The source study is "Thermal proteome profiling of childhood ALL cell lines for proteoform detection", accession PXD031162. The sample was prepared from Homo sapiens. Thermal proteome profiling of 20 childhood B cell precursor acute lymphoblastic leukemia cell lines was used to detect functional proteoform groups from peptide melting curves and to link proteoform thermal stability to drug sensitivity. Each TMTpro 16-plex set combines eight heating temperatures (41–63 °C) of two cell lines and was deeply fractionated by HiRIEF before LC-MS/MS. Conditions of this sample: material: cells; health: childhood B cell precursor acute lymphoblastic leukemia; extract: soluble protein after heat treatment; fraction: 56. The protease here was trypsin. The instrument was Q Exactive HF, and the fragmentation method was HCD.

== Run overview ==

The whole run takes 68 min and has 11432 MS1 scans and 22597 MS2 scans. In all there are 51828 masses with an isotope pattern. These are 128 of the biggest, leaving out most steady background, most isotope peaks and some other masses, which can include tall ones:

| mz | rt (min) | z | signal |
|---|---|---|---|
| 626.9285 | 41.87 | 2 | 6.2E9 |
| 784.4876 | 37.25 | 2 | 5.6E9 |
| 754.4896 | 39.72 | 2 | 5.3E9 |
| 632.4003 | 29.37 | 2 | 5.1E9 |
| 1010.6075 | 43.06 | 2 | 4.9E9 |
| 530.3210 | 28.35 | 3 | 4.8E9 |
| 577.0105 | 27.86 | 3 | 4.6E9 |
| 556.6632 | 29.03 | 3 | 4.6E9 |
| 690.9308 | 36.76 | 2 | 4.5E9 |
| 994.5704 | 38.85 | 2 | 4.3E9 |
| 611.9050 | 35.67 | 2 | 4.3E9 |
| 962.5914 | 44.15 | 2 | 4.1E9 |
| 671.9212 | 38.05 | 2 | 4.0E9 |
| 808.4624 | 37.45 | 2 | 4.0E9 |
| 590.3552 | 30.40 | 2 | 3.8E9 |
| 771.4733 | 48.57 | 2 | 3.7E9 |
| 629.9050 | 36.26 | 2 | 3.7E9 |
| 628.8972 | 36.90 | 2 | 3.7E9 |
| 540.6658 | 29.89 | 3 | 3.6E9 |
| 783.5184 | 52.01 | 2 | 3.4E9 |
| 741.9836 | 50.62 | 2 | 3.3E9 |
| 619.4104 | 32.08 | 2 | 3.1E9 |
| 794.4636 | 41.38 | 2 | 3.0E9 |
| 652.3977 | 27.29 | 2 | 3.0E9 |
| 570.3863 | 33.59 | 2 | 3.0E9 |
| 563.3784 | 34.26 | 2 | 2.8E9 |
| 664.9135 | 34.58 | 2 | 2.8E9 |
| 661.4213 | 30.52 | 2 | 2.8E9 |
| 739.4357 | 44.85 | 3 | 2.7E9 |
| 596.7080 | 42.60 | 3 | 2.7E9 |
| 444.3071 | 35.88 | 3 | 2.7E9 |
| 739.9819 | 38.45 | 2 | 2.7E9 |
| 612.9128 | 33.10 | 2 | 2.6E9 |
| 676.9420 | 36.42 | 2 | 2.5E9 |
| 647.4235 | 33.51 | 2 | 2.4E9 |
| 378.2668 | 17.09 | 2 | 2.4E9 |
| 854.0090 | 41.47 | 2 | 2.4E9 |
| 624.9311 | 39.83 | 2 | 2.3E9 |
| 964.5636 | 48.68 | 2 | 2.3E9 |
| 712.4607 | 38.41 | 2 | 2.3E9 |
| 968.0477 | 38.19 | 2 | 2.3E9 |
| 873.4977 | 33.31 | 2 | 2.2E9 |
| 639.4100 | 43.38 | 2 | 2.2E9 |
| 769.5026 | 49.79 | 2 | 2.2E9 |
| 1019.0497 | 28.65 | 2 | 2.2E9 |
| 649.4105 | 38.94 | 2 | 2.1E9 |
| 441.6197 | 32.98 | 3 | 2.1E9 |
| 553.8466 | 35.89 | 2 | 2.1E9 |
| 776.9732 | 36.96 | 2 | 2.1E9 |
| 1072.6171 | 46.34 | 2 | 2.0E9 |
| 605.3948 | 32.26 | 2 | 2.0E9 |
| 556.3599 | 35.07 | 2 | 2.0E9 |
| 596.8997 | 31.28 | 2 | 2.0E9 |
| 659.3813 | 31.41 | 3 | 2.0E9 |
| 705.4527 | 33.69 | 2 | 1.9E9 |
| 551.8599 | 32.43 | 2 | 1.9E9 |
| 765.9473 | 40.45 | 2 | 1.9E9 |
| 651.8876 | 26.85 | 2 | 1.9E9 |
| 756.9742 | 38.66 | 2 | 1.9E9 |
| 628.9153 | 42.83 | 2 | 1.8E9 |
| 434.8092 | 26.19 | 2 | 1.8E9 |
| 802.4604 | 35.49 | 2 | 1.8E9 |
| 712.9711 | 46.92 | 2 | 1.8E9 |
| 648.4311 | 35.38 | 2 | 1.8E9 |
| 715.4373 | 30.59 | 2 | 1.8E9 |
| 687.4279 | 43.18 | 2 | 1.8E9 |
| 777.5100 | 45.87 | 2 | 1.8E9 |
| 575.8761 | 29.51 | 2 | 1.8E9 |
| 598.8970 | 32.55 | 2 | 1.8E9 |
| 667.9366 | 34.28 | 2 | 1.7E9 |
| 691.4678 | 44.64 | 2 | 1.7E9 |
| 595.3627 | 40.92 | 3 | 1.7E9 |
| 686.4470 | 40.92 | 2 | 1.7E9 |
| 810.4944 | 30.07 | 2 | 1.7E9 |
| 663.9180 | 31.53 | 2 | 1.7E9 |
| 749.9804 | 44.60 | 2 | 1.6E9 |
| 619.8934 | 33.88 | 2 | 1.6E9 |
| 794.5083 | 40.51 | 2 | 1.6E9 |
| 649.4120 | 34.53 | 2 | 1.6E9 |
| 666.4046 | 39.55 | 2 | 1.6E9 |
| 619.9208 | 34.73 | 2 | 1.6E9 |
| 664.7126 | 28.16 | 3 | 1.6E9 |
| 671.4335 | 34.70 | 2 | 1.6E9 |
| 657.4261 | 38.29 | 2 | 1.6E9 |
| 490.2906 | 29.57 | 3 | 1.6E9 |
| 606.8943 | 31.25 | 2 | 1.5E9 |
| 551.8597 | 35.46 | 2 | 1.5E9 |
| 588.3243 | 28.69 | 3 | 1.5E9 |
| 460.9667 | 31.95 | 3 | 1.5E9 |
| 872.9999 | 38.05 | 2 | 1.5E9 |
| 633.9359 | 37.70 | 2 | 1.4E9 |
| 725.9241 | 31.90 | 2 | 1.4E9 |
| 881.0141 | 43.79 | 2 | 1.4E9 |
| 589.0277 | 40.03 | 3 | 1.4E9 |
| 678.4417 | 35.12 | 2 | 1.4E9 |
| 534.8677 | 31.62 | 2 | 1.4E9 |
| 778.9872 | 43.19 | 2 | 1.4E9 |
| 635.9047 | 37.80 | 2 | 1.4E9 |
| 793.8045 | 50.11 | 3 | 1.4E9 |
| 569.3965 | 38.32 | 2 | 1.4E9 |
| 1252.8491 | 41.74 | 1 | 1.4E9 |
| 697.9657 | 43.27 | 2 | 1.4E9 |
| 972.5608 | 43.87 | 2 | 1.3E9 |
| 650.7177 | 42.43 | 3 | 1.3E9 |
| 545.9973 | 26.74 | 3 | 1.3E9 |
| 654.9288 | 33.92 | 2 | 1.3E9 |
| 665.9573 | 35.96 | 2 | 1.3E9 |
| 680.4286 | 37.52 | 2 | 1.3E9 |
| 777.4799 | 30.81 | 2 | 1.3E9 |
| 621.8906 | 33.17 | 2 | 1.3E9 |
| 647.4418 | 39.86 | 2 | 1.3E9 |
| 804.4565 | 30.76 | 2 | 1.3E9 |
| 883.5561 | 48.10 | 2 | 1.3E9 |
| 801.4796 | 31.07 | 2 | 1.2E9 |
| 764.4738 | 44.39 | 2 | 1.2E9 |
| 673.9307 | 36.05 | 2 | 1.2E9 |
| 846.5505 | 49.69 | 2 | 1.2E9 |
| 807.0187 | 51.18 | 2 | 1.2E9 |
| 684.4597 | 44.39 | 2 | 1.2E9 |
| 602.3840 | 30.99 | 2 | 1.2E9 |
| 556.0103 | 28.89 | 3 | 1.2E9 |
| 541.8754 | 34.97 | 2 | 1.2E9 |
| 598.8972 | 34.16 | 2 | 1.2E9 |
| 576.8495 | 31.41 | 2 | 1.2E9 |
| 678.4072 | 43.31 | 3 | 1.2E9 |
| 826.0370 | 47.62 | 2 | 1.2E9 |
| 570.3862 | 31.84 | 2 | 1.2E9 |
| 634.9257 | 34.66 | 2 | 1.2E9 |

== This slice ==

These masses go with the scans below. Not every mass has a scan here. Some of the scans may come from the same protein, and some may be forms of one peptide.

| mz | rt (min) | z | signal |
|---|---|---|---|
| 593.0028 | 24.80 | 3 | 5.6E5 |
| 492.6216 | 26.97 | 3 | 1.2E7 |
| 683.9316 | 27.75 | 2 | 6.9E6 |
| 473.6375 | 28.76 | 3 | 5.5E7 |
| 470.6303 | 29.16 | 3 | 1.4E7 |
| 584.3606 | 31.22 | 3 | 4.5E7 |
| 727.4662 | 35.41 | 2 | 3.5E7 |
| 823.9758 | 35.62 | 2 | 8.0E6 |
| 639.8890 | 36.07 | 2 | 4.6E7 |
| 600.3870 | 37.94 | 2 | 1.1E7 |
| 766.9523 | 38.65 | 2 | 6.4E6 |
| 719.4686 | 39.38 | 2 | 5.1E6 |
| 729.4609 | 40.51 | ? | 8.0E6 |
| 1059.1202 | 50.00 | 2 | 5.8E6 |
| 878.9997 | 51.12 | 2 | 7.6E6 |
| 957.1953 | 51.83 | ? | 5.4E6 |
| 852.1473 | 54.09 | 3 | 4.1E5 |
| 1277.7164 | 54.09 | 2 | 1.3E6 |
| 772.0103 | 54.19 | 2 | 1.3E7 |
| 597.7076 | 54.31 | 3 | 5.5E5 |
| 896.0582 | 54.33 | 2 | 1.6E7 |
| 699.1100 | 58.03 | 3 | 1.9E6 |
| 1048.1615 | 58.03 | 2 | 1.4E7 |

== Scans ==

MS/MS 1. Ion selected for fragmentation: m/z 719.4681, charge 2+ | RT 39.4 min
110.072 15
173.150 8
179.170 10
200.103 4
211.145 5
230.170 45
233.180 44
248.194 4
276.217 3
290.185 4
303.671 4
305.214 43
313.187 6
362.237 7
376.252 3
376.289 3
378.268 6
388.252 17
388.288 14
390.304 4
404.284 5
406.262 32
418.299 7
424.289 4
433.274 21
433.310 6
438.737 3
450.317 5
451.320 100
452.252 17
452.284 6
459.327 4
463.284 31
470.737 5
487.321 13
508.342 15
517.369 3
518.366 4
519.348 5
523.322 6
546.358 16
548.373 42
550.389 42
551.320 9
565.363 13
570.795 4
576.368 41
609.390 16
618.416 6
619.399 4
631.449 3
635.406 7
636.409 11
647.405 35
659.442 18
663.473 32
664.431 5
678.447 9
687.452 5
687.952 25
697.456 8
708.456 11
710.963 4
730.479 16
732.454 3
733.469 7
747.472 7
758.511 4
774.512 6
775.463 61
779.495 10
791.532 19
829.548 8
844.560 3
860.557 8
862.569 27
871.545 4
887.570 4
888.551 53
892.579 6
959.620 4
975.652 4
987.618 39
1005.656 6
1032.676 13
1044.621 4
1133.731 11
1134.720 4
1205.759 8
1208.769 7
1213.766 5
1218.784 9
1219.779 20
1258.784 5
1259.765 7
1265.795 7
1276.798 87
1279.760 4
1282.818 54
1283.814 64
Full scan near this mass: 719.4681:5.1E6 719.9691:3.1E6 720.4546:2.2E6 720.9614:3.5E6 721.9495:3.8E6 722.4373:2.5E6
Explained peaks: 451.320 [y1 +K[TMTpro]], 550.389 [y2 +V], 663.473 [y3 +L], 791.532 [y4 +Q], 862.569 [y5 +A], 975.652 [y6 +I], 1032.676 [y7 +G], 406.262 [b1 +[TMTpro]-T], 463.284 [b2 +G], 576.368 [b3 +I], 647.405 [b4 +A], 775.463 [b5 +Q], 888.551 [b6 +L], 987.618 [b7 +V], 433.310 [y1-H2O], 774.512 [y4-NH3], 378.268 [a1], 548.373 [a3], 747.472 [a5], 860.557 [a6], 959.620 [a7], 313.187 [int. IAQ], 305.214 [whole tag]
Leading candidate: [TMTpro]-TGIAQLVK[TMTpro]
Conf.: almost certain, 99%
From: eIF-2-alpha kinase GCN2 (EIF2AK4, Q9P2K8)

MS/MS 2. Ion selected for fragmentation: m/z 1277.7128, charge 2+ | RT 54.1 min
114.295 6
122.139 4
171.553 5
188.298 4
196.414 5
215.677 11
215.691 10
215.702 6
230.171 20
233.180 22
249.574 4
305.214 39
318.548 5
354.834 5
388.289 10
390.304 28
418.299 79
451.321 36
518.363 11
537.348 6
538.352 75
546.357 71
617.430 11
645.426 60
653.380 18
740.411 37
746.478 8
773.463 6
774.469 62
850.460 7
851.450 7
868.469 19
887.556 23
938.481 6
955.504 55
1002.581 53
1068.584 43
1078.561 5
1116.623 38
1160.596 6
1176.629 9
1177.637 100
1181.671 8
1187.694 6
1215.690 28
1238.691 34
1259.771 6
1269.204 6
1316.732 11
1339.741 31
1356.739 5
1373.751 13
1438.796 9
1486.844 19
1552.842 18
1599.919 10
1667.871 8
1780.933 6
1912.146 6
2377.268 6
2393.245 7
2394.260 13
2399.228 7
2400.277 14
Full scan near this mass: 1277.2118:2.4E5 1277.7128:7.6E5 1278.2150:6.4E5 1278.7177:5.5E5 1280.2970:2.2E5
Explained peaks: 451.321 [y1 +K[TMTpro]], 538.352 [y2 +S], 653.380 [y3 +D], 740.411 [y4 +S], 868.469 [y5 +Q], 955.504 [y6 +S], 1068.584 [y7 +L], 1181.671 [y8 +L], 1238.691 [y9 +G], 1339.741 [y10 +T], 1438.796 [y11 +V], 1552.842 [y12 +N], 1667.871 [y13 +D], 418.299 [b1 +[TMTpro]-L], 546.357 [b2 +Q], 645.426 [b3 +V], 774.469 [b4 +E], 887.556 [b5 +L], 1002.581 [b6 +D], 1116.623 [b7 +N], 1215.690 [b8 +V], 1316.732 [b9 +T], 1373.751 [b10 +G], 1486.844 [b11 +L], 1599.919 [b12 +L], 850.460 [y5-H2O], 851.450 [y5-NH3], 938.481 [y6-NH3], 1356.739 [b10-NH3], 390.304 [a1], 518.363 [a2], 617.430 [a3], 746.478 [a4], 1187.694 [a8], 1269.204 [precursor-NH3^2+], 305.214 [whole tag]
Leading candidate: [TMTpro]-LQVELDNVTGLLSQSDSK[TMTpro]
Conf.: almost certain, 99%
From: Myosin-9 (MYH9, P35579)

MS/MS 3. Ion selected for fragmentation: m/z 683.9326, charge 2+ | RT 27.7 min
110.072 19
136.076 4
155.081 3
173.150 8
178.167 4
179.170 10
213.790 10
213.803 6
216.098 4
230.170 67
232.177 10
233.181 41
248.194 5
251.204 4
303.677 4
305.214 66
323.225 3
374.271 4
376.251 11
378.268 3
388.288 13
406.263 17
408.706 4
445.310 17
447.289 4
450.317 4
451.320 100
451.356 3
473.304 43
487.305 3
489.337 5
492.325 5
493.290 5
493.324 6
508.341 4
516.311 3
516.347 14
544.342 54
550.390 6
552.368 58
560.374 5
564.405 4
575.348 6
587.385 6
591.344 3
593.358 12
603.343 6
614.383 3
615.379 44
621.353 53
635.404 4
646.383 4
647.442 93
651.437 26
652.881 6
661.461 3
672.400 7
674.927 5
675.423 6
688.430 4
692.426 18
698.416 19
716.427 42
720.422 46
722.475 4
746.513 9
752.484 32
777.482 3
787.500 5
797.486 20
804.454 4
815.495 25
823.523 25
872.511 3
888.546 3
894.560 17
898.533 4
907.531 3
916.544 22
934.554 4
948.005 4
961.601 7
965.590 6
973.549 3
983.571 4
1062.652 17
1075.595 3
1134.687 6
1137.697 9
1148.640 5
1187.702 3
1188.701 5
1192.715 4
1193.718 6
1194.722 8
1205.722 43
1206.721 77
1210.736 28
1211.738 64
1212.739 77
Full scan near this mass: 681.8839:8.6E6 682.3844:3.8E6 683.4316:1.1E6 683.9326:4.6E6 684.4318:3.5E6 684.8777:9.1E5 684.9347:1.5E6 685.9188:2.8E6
Explained peaks: 451.320 [y1 +K[TMTpro]], 550.390 [y2 +V], 647.442 [y3 +P], 746.513 [y4 +V], 961.601 [y6 +SQ], 406.263 [b1 +[TMTpro]-T], 493.290 [b2 +S], 621.353 [b3 +Q], 720.422 [b4 +V], 916.544 [b6 +PV], 603.343 [b3-H2O], 898.533 [b6-H2O], 378.268 [a1], 593.358 [a3], 692.426 [a4], 888.546 [a6], 674.927 [precursor-H2O^2+], 675.423 [precursor-NH3^2+], 305.214 [whole tag]
Leading candidate: [TMTpro]-TSQVPVK[TMTpro]
Conf.: highly likely, 90%
From: BTB/POZ domain-containing protein KCTD5 (KCTD5, Q9NXV2)

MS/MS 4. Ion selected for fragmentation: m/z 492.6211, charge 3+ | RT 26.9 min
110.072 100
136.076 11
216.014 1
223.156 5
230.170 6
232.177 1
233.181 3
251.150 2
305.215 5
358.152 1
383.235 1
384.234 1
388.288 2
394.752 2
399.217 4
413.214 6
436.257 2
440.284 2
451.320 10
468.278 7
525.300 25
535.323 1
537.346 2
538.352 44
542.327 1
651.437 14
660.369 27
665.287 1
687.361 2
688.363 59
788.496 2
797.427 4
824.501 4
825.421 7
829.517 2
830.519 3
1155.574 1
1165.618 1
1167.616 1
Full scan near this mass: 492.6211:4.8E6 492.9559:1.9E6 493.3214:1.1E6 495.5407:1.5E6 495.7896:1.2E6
Explained peaks: 451.320 [y1 +K[TMTpro]], 538.352 [y2 +S], 651.437 [y3 +I], 788.496 [y4 +H], 394.752 [y4^2+], 468.278 [b1 +[TMTpro]-Y], 525.300 [b2 +G], 688.363 [b3 +Y], 825.421 [b4 +H], 413.214 [b4^2+], 440.284 [a1], 660.369 [a3], 797.427 [a4], 223.156 [int. HI-CO], 251.150 [int. HI], 358.152 [int. GYH], 110.072 [imm H], 136.076 [imm Y], 305.215 [whole tag]
Leading candidate: [TMTpro]-YGYHISK[TMTpro]
Conf.: almost certain, 99%
From: Glucose 1,6-bisphosphate synthase (PGM2L1, Q6PCE3)

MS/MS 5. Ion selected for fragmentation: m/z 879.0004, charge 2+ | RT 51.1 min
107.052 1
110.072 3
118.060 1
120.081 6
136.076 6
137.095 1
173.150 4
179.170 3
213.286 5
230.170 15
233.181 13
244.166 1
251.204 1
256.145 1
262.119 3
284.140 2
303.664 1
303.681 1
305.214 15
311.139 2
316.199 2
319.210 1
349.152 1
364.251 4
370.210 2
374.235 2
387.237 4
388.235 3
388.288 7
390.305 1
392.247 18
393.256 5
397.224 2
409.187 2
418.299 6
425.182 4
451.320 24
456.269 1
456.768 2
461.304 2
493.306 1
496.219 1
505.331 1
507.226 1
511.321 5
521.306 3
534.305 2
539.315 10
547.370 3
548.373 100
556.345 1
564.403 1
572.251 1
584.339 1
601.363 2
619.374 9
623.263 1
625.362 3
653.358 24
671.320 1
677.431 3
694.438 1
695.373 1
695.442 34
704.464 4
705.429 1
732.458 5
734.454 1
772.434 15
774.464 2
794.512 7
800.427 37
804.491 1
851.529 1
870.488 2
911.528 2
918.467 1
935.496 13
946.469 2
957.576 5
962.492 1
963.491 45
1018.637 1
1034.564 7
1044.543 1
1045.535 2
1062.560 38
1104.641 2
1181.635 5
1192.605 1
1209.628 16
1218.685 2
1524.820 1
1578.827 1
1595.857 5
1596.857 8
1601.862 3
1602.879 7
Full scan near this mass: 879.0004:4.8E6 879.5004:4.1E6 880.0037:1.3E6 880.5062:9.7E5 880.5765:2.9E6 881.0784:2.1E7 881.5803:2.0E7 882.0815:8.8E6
Explained peaks: 451.320 [y1 +K[TMTpro]], 548.373 [y2 +P], 695.442 [y3 +F], 794.512 [y4 +V], 957.576 [y5 +Y], 1104.641 [y6 +F], 1218.685 [y7 +N], 392.247 [b1 +[TMTpro]-S], 539.315 [b2 +F], 653.358 [b3 +N], 800.427 [b4 +F], 963.491 [b5 +Y], 1062.560 [b6 +V], 1209.628 [b7 +F], 677.431 [y3-H2O], 521.306 [b2-H2O], 946.469 [b5-NH3], 1044.543 [b6-H2O], 1045.535 [b6-NH3], 1192.605 [b7-NH3], 364.251 [a1], 511.321 [a2], 625.362 [a3], 772.434 [a4], 935.496 [a5], 1034.564 [a6], 1181.635 [a7], 870.488 [precursor-NH3^2+], 262.119 [int. FN], 311.139 [int. FY], 409.187 [int. FNF], 425.182 [int. NFY], 572.251 [int. FNFY], 120.081 [imm F], 136.076 [imm Y], 305.214 [whole tag]
Leading candidate: [TMTpro]-SFNFYVFPK[TMTpro]
Conf.: almost certain, 99%
From: Poly(A)-specific ribonuclease PARN (PARN, O95453)

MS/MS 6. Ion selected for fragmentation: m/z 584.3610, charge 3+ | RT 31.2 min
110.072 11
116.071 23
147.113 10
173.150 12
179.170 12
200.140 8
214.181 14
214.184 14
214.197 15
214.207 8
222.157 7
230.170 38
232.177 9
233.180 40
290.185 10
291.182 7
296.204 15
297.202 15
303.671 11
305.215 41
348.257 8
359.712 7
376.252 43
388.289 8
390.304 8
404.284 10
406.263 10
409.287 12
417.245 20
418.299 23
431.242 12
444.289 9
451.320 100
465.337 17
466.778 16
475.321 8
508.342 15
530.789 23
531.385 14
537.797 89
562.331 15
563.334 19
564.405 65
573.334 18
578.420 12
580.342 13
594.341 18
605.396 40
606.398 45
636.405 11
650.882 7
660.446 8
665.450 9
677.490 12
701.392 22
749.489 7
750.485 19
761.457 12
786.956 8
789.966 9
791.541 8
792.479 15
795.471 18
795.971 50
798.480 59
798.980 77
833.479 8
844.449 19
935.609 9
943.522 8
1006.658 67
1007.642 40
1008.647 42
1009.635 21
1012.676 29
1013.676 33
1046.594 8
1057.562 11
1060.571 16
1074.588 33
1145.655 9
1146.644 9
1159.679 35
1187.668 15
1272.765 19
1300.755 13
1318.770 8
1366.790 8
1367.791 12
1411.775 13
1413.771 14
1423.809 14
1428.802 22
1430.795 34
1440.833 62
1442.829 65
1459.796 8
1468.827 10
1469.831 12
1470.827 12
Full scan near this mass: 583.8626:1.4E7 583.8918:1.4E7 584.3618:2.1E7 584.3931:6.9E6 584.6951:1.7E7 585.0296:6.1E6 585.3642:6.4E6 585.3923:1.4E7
Explained peaks: 451.320 [y1 +K[TMTpro]], 564.405 [y2 +L], 677.490 [y3 +I], 359.712 [b3^2+ +[TMTpro]-REQ], 431.242 [b4^2+ +E[Methyl]], 1074.588 [b6 +VN], 537.797 [b6^2+], 1187.668 [b7 +I], 594.341 [b7^2+], 1300.755 [b8 +L], 650.882 [b8^2+], 573.334 [b2-NH3], 701.392 [b3-NH3], 844.449 [b4-NH3], 943.522 [b5-NH3], 1057.562 [b6-NH3], 1046.594 [a6], 1159.679 [a7], 1272.765 [a8], 305.215 [whole tag]
Leading candidate: [TMTpro]-REQE[Methyl]VNILK[TMTpro]
Conf.: highly likely, 90%
From: Myosin-9 (MYH9, P35579)

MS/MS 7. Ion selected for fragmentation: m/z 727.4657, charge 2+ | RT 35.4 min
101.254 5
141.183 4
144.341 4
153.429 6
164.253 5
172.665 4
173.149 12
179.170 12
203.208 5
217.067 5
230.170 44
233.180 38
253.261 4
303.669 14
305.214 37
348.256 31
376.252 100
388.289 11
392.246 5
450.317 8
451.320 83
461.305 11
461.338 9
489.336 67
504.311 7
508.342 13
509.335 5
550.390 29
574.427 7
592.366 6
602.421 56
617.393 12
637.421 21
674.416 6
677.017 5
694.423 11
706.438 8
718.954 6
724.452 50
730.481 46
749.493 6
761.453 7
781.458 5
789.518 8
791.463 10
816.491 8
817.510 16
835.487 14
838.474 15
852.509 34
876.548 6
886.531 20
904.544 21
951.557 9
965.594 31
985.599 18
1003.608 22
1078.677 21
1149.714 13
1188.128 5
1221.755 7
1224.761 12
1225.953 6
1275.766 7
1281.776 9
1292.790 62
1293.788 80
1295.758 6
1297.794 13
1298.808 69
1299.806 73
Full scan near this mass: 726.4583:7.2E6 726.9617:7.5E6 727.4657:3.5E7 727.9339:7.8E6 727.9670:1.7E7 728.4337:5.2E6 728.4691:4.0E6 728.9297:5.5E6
Explained peaks: 451.320 [y1 +K[TMTpro]], 550.390 [y2 +V], 637.421 [y3 +S], 724.452 [y4 +S], 852.509 [y5 +Q], 965.594 [y6 +L], 1078.677 [y7 +L], 376.252 [b1 +[TMTpro]-A], 489.336 [b2 +L], 602.421 [b3 +L], 730.481 [b4 +Q], 817.510 [b5 +S], 904.544 [b6 +S], 1003.608 [b7 +V], 706.438 [y4-H2O], 835.487 [y5-NH3], 886.531 [b6-H2O], 985.599 [b7-H2O], 348.256 [a1], 461.338 [a2], 574.427 [a3], 789.518 [a5], 876.548 [a6], 718.954 [precursor-NH3^2+], 305.214 [whole tag]
Leading candidate: [TMTpro]-ALLQSSVK[TMTpro]
Conf.: almost certain, 99%
From: Coiled-coil domain-containing protein 91 (CCDC91, Q7Z6B0)

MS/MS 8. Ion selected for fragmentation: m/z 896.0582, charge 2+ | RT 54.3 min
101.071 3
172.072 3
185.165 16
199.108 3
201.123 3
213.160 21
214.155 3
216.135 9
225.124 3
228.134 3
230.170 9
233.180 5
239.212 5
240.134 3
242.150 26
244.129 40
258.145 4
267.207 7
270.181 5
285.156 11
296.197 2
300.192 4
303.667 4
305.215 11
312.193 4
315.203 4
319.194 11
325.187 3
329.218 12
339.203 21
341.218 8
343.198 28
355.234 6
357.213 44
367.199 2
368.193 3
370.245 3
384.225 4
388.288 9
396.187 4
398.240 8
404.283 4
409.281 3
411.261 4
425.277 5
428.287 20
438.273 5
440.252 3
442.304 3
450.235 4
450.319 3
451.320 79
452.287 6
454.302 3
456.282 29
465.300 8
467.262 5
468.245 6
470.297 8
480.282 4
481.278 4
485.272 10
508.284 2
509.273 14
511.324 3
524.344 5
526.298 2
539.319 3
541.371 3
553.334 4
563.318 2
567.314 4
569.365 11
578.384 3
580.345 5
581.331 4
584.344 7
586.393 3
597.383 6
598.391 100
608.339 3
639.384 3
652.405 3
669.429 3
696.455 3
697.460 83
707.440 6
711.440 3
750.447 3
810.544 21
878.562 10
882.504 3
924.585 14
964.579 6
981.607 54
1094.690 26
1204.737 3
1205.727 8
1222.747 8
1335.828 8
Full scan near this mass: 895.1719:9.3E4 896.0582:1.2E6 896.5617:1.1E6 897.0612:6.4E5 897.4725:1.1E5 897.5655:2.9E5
Explained peaks: 451.320 [y1 +K[TMTpro]], 598.391 [y2 +F], 697.460 [y3 +V], 810.544 [y4 +I], 924.585 [y5 +N], 981.607 [y6 +G], 1094.690 [y7 +L], 1222.747 [y8 +Q], 1335.828 [y9 +L], 213.160 [b2 +VI], 300.192 [b3 +S], 357.213 [b4 +G], 456.282 [b5 +V], 569.365 [b6 +L], 964.579 [y6-NH3], 1205.727 [y8-NH3], 339.203 [b4-H2O], 438.273 [b5-H2O], 185.165 [a2], 329.218 [a4], 428.287 [a5], 541.371 [a6], 172.072 [int. GN], 201.123 [int. IS], 214.155 [int. LQ-CO], 228.134 [int. NI], 240.134 [int. ISG-H2O], 242.150 [int. LQ], 244.129 [int. SGV], 258.145 [int. ISG], 270.181 [int. GVL], 285.156 [int. LGN], 341.218 [int. VLQ], 355.234 [int. LQL], 384.225 [int. GNIV], 398.240 [int. GVLQ], 454.302 [int. VLQL], 101.071 [imm Q], 305.215 [whole tag]
Leading candidate: VISGVLQLGNIVFK[TMTpro]
Conf.: almost certain, 99%
From: Myosin-9 (MYH9, P35579)

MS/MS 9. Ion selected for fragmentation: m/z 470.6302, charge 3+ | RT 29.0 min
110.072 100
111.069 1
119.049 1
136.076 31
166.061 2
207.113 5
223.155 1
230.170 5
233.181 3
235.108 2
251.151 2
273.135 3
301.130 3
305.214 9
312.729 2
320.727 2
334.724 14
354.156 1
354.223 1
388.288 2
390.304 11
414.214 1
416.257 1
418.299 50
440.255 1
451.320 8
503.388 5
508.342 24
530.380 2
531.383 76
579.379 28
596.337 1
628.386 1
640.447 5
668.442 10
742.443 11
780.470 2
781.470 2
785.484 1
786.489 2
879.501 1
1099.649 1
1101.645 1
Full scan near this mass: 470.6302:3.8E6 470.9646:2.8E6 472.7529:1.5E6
Explained peaks: 451.320 [y1 +K[TMTpro]], 508.342 [y2 +G], 579.379 [y3 +A], 742.443 [y4 +Y], 879.501 [y5 +H], 440.255 [y5^2+], 418.299 [b1 +[TMTpro]-I], 531.383 [b2 +I], 668.442 [b3 +H], 334.724 [b3^2+], 416.257 [b4^2+ +Y], 390.304 [a1], 503.388 [a2], 640.447 [a3], 207.113 [int. YA-CO], 223.155 [int. IH-CO], 235.108 [int. YA], 251.151 [int. IH], 273.135 [int. HY-CO], 301.130 [int. HY], 414.214 [int. IHY], 110.072 [imm H], 136.076 [imm Y], 305.214 [whole tag]
Leading candidate: [TMTpro]-IIHYAGK[TMTpro]
Conf.: almost certain, 99%
From: Myosin-9 (MYH9, P35579) (or a close relative)

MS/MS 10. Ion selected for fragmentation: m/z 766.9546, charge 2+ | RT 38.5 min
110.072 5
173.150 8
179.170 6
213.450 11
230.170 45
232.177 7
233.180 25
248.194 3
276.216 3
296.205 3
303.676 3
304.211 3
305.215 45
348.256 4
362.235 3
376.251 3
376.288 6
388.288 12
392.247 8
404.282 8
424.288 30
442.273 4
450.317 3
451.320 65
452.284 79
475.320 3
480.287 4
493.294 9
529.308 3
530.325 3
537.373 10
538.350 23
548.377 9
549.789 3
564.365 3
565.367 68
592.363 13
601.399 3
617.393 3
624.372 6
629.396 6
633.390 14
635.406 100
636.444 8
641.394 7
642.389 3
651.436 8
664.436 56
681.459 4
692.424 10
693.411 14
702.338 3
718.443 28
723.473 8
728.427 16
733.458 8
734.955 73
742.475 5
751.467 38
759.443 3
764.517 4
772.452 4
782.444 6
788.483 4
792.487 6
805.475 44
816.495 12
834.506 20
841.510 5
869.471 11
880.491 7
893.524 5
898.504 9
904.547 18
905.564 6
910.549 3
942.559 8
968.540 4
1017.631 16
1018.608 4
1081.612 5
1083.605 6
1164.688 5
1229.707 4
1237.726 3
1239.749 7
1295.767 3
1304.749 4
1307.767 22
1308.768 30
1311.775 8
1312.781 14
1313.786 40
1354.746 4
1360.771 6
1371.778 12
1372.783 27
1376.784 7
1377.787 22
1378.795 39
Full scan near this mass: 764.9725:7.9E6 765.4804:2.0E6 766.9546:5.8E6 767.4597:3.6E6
Explained peaks: 451.320 [y1 +K[TMTpro]], 538.350 [y2 +S], 635.406 [y3 +P], 782.444 [y4 +M[Oxidation]], 869.471 [y5 +S], 968.540 [y6 +V], 452.284 [b1 +[TMTpro]-F], 565.367 [b2 +L], 664.436 [b3 +V], 751.467 [b4 +S], 898.504 [b5 +M[Oxidation]], 617.393 [y3-H2O], 718.443 [y4-CH4SO], 805.475 [y5-CH4SO], 904.547 [y6-CH4SO], 1017.631 [y7-CH4SO], 733.458 [b4-H2O], 834.506 [b5-CH4SO], 880.491 [b5-H2O], 424.288 [a1], 537.373 [a2], 636.444 [a3], 723.473 [a4], 734.955 [precursor-CH4SO^2+], 305.215 [whole tag]
Leading candidate: [TMTpro]-FLVSM[Oxidation]PSK[TMTpro]
Conf.: almost certain, 99%
From: Probable RNA-binding protein EIF1AD (EIF1AD, Q8N9N8)

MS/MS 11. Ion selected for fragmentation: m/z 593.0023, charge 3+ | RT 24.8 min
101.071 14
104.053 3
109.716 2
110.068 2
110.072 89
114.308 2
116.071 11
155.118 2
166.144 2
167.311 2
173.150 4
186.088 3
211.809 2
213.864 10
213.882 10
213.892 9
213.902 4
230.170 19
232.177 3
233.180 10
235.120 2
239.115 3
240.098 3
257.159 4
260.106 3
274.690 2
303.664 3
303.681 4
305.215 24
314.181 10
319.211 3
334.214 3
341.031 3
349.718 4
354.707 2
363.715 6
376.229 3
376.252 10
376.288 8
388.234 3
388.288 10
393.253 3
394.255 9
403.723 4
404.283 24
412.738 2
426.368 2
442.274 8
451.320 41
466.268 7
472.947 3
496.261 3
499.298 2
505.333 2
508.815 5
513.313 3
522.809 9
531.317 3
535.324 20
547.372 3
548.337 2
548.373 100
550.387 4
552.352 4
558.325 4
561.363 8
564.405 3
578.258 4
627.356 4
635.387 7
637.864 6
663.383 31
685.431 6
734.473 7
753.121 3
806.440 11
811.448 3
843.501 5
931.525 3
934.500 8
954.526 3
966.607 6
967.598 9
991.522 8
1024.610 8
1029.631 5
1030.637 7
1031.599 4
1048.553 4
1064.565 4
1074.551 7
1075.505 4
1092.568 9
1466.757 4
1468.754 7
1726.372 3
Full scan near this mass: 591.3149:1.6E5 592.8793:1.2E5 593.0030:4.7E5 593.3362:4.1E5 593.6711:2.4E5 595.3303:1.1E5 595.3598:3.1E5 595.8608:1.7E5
Explained peaks: 451.320 [y1 +K[TMTpro]], 548.373 [y2 +P], 274.690 [y2^2+], 685.431 [y3 +H], 843.501 [y5 +GT], 404.283 [b1 +[TMTpro]-V], 535.324 [b2 +M], 663.383 [b3 +Q], 806.440 [b4 +E[Methyl]], 934.500 [b5 +Q], 991.522 [b6 +G], 1092.568 [b7 +T], 954.526 [y6-NH3], 1074.551 [b7-H2O], 376.288 [a1], 635.387 [a3], 186.088 [int. QG], 235.120 [int. HP], 239.115 [int. TH], 260.106 [int. MQ], 101.071 [imm Q], 104.053 [imm M], 110.072 [imm H], 305.215 [whole tag]
Leading candidate: [TMTpro]-VMQE[Methyl]QGTHPK[TMTpro]
Conf.: highly likely, 90%
From: Myosin-9 (MYH9, P35579)

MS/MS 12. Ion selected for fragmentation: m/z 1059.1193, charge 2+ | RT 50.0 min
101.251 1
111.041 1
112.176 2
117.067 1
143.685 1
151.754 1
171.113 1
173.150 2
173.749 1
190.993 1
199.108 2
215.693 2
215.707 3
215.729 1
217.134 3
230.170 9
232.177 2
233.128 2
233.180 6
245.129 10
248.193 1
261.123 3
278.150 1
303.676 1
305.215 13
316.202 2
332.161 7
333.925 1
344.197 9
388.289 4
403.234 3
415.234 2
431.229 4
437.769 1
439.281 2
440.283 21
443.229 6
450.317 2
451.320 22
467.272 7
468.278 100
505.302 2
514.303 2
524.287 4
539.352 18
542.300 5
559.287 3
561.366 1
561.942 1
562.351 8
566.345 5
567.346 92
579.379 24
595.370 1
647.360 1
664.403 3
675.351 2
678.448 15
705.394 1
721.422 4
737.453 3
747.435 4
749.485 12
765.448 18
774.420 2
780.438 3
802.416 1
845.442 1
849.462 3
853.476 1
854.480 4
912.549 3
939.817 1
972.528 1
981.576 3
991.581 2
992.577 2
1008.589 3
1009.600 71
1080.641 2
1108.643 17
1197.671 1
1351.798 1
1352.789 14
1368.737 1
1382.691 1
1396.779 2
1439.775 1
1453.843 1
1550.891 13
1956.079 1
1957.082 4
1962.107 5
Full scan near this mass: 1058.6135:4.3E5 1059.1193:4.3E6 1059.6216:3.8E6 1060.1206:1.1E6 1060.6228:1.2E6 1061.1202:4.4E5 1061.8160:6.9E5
Explained peaks: 451.320 [y1 +K[TMTpro]], 579.379 [y2 +Q], 678.448 [y3 +V], 749.485 [y4 +A], 912.549 [y5 +Y], 1009.600 [y6 +P], 505.302 [y6^2+], 1352.789 [y9 +PFV], 1453.843 [y10 +T], 1550.891 [y11 +P], 468.278 [b1 +[TMTpro]-Y], 567.346 [b2 +V], 664.403 [b3 +P], 765.448 [b4 +T], 1108.643 [b7 +PFV], 561.366 [y2-H2O], 562.351 [y2-NH3], 992.577 [y6-NH3], 747.435 [b4-H2O], 440.283 [a1], 539.352 [a2], 737.453 [a4], 1080.641 [a7], 171.113 [int. AV], 199.108 [int. PT], 217.134 [int. PF-CO], 233.128 [int. PY-CO], 245.129 [int. PF], 261.123 [int. PY], 332.161 [int. PYA], 344.197 [int. PFV], 431.229 [int. VPYA], 443.229 [int. PTPF], 542.300 [int. PTPFV], 559.287 [int. PYAVQ], 675.351 [int. PFVPYA], 305.215 [whole tag]
Leading candidate: [TMTpro]-YVPTPFVPYAVQK[TMTpro]
Conf.: almost certain, 99%
From: Glucose 1,6-bisphosphate synthase (PGM2L1, Q6PCE3)

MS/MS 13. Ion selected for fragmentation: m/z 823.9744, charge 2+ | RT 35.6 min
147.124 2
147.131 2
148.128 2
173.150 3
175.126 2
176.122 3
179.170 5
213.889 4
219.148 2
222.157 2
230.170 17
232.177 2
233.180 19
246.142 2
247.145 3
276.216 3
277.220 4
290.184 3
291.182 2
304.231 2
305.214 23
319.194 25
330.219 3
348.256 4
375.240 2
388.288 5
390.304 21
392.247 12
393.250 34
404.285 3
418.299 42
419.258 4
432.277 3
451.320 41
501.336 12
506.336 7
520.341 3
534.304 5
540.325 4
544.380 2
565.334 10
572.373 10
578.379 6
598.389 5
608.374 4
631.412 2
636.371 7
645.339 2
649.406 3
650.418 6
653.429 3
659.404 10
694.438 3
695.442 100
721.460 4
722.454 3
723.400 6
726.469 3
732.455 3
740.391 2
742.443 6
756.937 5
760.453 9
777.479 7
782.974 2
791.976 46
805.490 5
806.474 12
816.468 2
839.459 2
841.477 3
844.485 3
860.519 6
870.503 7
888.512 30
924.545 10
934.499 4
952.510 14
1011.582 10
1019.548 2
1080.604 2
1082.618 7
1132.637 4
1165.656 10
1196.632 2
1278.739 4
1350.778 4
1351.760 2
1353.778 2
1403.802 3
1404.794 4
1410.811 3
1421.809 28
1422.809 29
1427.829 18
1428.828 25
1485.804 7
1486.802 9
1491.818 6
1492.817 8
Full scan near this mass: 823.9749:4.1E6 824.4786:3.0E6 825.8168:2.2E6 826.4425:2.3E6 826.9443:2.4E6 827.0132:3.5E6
Explained peaks: 451.320 [y1 +K[TMTpro]], 598.389 [y2 +F], 695.442 [y3 +P], 924.545 [y5 +TQ], 1011.582 [y6 +S], 1082.618 [y7 +A], 418.299 [b1 +[TMTpro]-L], 565.334 [b2 +M[Oxidation]], 636.371 [b3 +A], 723.400 [b4 +S], 952.510 [b6 +TQ], 1196.632 [b8 +PF], 805.490 [y4-H2O], 806.474 [y4-NH3], 1165.656 [y8-CH4SO], 501.336 [b2-CH4SO], 572.373 [b3-CH4SO], 659.404 [b4-CH4SO], 760.453 [b5-CH4SO], 888.512 [b6-CH4SO], 934.499 [b6-H2O], 1132.637 [b8-CH4SO], 390.304 [a1], 608.374 [a3], 791.976 [precursor-CH4SO^2+], 305.214 [whole tag]
Leading candidate: [TMTpro]-LM[Oxidation]ASTQPFK[TMTpro]
Conf.: almost certain, 99%
From: Poly(A)-specific ribonuclease PARN (PARN, O95453)

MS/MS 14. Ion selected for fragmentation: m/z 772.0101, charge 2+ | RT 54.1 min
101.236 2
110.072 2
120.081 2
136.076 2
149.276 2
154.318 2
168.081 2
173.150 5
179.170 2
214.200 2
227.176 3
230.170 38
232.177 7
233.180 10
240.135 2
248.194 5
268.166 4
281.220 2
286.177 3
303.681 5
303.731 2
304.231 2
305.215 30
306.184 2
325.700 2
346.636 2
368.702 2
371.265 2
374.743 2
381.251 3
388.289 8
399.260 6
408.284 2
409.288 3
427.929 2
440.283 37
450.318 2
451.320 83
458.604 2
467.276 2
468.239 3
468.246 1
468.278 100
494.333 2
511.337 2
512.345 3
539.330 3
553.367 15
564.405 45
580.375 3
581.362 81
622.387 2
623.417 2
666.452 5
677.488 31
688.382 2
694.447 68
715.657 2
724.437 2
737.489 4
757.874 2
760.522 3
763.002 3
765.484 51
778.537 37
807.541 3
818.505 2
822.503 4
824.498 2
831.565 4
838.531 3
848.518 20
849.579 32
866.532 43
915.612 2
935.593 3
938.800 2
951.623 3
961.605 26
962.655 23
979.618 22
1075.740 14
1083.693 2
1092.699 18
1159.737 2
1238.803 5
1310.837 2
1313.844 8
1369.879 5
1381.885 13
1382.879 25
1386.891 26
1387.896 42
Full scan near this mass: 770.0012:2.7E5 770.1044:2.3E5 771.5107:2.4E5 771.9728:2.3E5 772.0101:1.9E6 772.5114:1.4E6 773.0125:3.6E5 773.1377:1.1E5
Explained peaks: 451.320 [y1 +K[TMTpro]], 564.405 [y2 +L], 677.488 [y3 +L], 778.537 [y4 +T], 849.579 [y5 +A], 962.655 [y6 +L], 1075.740 [y7 +I], 468.278 [b1 +[TMTpro]-Y], 581.362 [b2 +I], 694.447 [b3 +L], 765.484 [b4 +A], 866.532 [b5 +T], 979.618 [b6 +L], 1092.699 [b7 +L], 760.522 [y4-H2O], 831.565 [y5-H2O], 848.518 [b5-H2O], 961.605 [b6-H2O], 440.283 [a1], 553.367 [a2], 666.452 [a3], 737.489 [a4], 838.531 [a5], 951.623 [a6], 763.002 [precursor-H2O^2+], 227.176 [int. IL], 268.166 [int. LAT-H2O], 286.177 [int. LAT], 399.260 [int. ILAT], 136.076 [imm Y], 305.215 [whole tag]
Leading candidate: [TMTpro]-YILATLLK[TMTpro]
Conf.: almost certain, 99%
From: Aspartate--tRNA ligase, mitochondrial (DARS2, Q6PI48)

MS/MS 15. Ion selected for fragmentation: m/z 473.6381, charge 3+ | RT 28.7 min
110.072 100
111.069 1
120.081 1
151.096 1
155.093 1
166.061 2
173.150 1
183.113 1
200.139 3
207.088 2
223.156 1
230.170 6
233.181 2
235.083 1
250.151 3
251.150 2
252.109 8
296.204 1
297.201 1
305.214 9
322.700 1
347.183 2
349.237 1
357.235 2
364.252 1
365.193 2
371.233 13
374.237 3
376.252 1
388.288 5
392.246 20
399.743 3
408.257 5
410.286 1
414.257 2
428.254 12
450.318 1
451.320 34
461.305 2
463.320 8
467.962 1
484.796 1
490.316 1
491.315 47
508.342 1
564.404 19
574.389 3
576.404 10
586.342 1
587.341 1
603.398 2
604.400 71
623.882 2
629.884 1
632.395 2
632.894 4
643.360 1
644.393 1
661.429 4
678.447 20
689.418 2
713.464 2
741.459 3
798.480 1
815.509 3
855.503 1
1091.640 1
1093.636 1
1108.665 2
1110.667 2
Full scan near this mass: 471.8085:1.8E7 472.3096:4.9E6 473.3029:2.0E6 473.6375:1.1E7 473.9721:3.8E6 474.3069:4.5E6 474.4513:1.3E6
Explained peaks: 451.320 [y1 +K[TMTpro]], 564.404 [y2 +L], 678.447 [y3 +N], 815.509 [y4 +H], 408.257 [y4^2+], 392.246 [b1 +[TMTpro]-S], 491.315 [b2 +V], 604.400 [b3 +L], 741.459 [b4 +H], 371.233 [b4^2+], 855.503 [b5 +N], 428.254 [b5^2+], 484.796 [b6^2+ +L], 798.480 [y4-NH3], 399.743 [y4-NH3^2+], 364.252 [a1], 463.320 [a2], 576.404 [a3], 713.464 [a4], 467.962 [precursor-NH3^3+], 223.156 [int. LH-CO], 251.150 [int. LH], 252.109 [int. HN], 365.193 [int. LHN], 110.072 [imm H], 305.214 [whole tag]
Leading candidate: [TMTpro]-SVLHNLK[TMTpro]
Conf.: almost certain, 99%
From: Myosin-9 (MYH9, P35579) (or a close relative)

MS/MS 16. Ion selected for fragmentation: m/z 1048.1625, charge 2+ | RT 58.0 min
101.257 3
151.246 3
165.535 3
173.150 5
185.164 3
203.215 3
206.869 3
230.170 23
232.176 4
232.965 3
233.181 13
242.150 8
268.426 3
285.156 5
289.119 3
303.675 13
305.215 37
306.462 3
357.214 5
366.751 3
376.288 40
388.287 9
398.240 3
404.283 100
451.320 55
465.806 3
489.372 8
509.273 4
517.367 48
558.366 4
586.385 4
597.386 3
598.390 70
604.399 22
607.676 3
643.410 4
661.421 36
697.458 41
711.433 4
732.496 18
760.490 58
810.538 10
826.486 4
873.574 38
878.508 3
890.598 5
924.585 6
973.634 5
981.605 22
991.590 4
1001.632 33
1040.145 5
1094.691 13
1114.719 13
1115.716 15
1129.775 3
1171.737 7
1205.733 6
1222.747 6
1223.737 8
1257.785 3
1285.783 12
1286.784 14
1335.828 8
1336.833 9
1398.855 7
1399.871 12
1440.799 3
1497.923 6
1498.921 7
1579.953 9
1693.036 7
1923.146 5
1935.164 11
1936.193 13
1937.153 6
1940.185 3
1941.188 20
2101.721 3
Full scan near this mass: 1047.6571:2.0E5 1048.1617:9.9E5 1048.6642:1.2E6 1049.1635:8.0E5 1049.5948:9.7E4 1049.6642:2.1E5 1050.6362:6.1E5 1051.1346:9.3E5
Compared with scan 8, this peptide measures about 304.21 Da heavier. The peaks in common include scan 8's y2, y3, y4, y5, y6, y7, y8 and y9. Shifted by that mass: that scan's b2 to 517.367, b3 to 604.399, b4 to 661.421, b5 to 760.490, b6 to 873.574.
Explained peaks: 451.320 [y1 +K[TMTpro]], 598.390 [y2 +F], 697.458 [y3 +V], 810.538 [y4 +I], 924.585 [y5 +N], 981.605 [y6 +G], 1094.691 [y7 +L], 1222.747 [y8 +Q], 1335.828 [y9 +L], 404.283 [b1 +[TMTpro]-V], 517.367 [b2 +I], 604.399 [b3 +S], 661.421 [b4 +G], 760.490 [b5 +V], 873.574 [b6 +L], 1001.632 [b7 +Q], 1114.719 [b8 +L], 1171.737 [b9 +G], 1285.783 [b10 +N], 1398.855 [b11 +I], 1497.923 [b12 +V], 1205.733 [y8-NH3], 586.385 [b3-H2O], 643.410 [b4-H2O], 376.288 [a1], 489.372 [a2], 732.496 [a5], 973.634 [a7], 1257.785 [a10], 242.150 [int. LQ], 285.156 [int. LGN], 357.214 [int. ISGV], 398.240 [int. GVLQ], 305.215 [whole tag], 1115.716 [b8 iso1], 1286.784 [b10 iso1], 1336.833 [y9 iso1], 1498.921 [b12 iso1]
Leading candidate: [TMTpro]-VISGVLQLGNIVFK[TMTpro]
Conf.: almost certain, 99%
From: Myosin-9 (MYH9, P35579)

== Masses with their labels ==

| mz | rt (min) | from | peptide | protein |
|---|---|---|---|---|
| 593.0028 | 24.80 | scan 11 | [TMTpro]-VMQE[Methyl]QGTHPK[TMTpro] | MYH9 |
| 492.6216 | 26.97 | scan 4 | [TMTpro]-YGYHISK[TMTpro] | PGM2L1 |
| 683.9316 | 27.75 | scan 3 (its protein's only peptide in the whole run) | [TMTpro]-TSQVPVK[TMTpro] | KCTD5 (rests on one peptide) |
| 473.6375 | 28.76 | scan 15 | [TMTpro]-SVLHNLK[TMTpro] | MYH9 (or a close relative) |
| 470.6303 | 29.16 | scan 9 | [TMTpro]-IIHYAGK[TMTpro] | MYH9 (or a close relative) |
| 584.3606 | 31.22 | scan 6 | [TMTpro]-REQE[Methyl]VNILK[TMTpro] | MYH9 |
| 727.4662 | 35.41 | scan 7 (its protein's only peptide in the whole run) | [TMTpro]-ALLQSSVK[TMTpro] | CCDC91 (rests on one peptide) |
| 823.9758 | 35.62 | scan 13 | [TMTpro]-LM[Oxidation]ASTQPFK[TMTpro] | PARN |
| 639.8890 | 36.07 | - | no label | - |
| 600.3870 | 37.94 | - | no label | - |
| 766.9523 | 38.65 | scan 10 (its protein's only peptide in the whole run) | [TMTpro]-FLVSM[Oxidation]PSK[TMTpro] | EIF1AD (rests on one peptide) |
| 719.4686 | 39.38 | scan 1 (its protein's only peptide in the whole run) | [TMTpro]-TGIAQLVK[TMTpro] | EIF2AK4 (rests on one peptide) |
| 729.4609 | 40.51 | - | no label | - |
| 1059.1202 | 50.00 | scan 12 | [TMTpro]-YVPTPFVPYAVQK[TMTpro] | PGM2L1 |
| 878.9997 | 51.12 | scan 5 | [TMTpro]-SFNFYVFPK[TMTpro] | PARN |
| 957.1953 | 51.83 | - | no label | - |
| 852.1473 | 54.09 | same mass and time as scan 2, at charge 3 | [TMTpro]-LQVELDNVTGLLSQSDSK[TMTpro] | MYH9 |
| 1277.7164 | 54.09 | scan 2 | [TMTpro]-LQVELDNVTGLLSQSDSK[TMTpro] | MYH9 |
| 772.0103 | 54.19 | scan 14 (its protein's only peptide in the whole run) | [TMTpro]-YILATLLK[TMTpro] | DARS2 (rests on one peptide) |
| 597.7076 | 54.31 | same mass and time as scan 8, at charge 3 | VISGVLQLGNIVFK[TMTpro] | MYH9 |
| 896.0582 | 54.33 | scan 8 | VISGVLQLGNIVFK[TMTpro] | MYH9 |
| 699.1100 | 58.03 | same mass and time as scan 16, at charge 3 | [TMTpro]-VISGVLQLGNIVFK[TMTpro] | MYH9 |
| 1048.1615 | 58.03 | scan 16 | [TMTpro]-VISGVLQLGNIVFK[TMTpro] | MYH9 |

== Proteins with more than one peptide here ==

- Scans 2, 6, 8, 9, 11, 15 and 16: 6 peptides of Myosin-9 (MYH9, P35579). These scans cover residues 96-102, 342-355, 546-555, 570-576, 1165-1173 and 1278-1295 of its 1960 residues. 2 of the peptides could also come from a close relative.
- Scans 4 and 12: 2 peptides of Glucose 1,6-bisphosphate synthase (PGM2L1, Q6PCE3). These scans cover residues 151-163 and 482-488 of its 622 residues.
- Scans 5 and 13: 2 peptides of Poly(A)-specific ribonuclease PARN (PARN, O95453). These scans cover residues 87-95 and 327-335 of its 639 residues.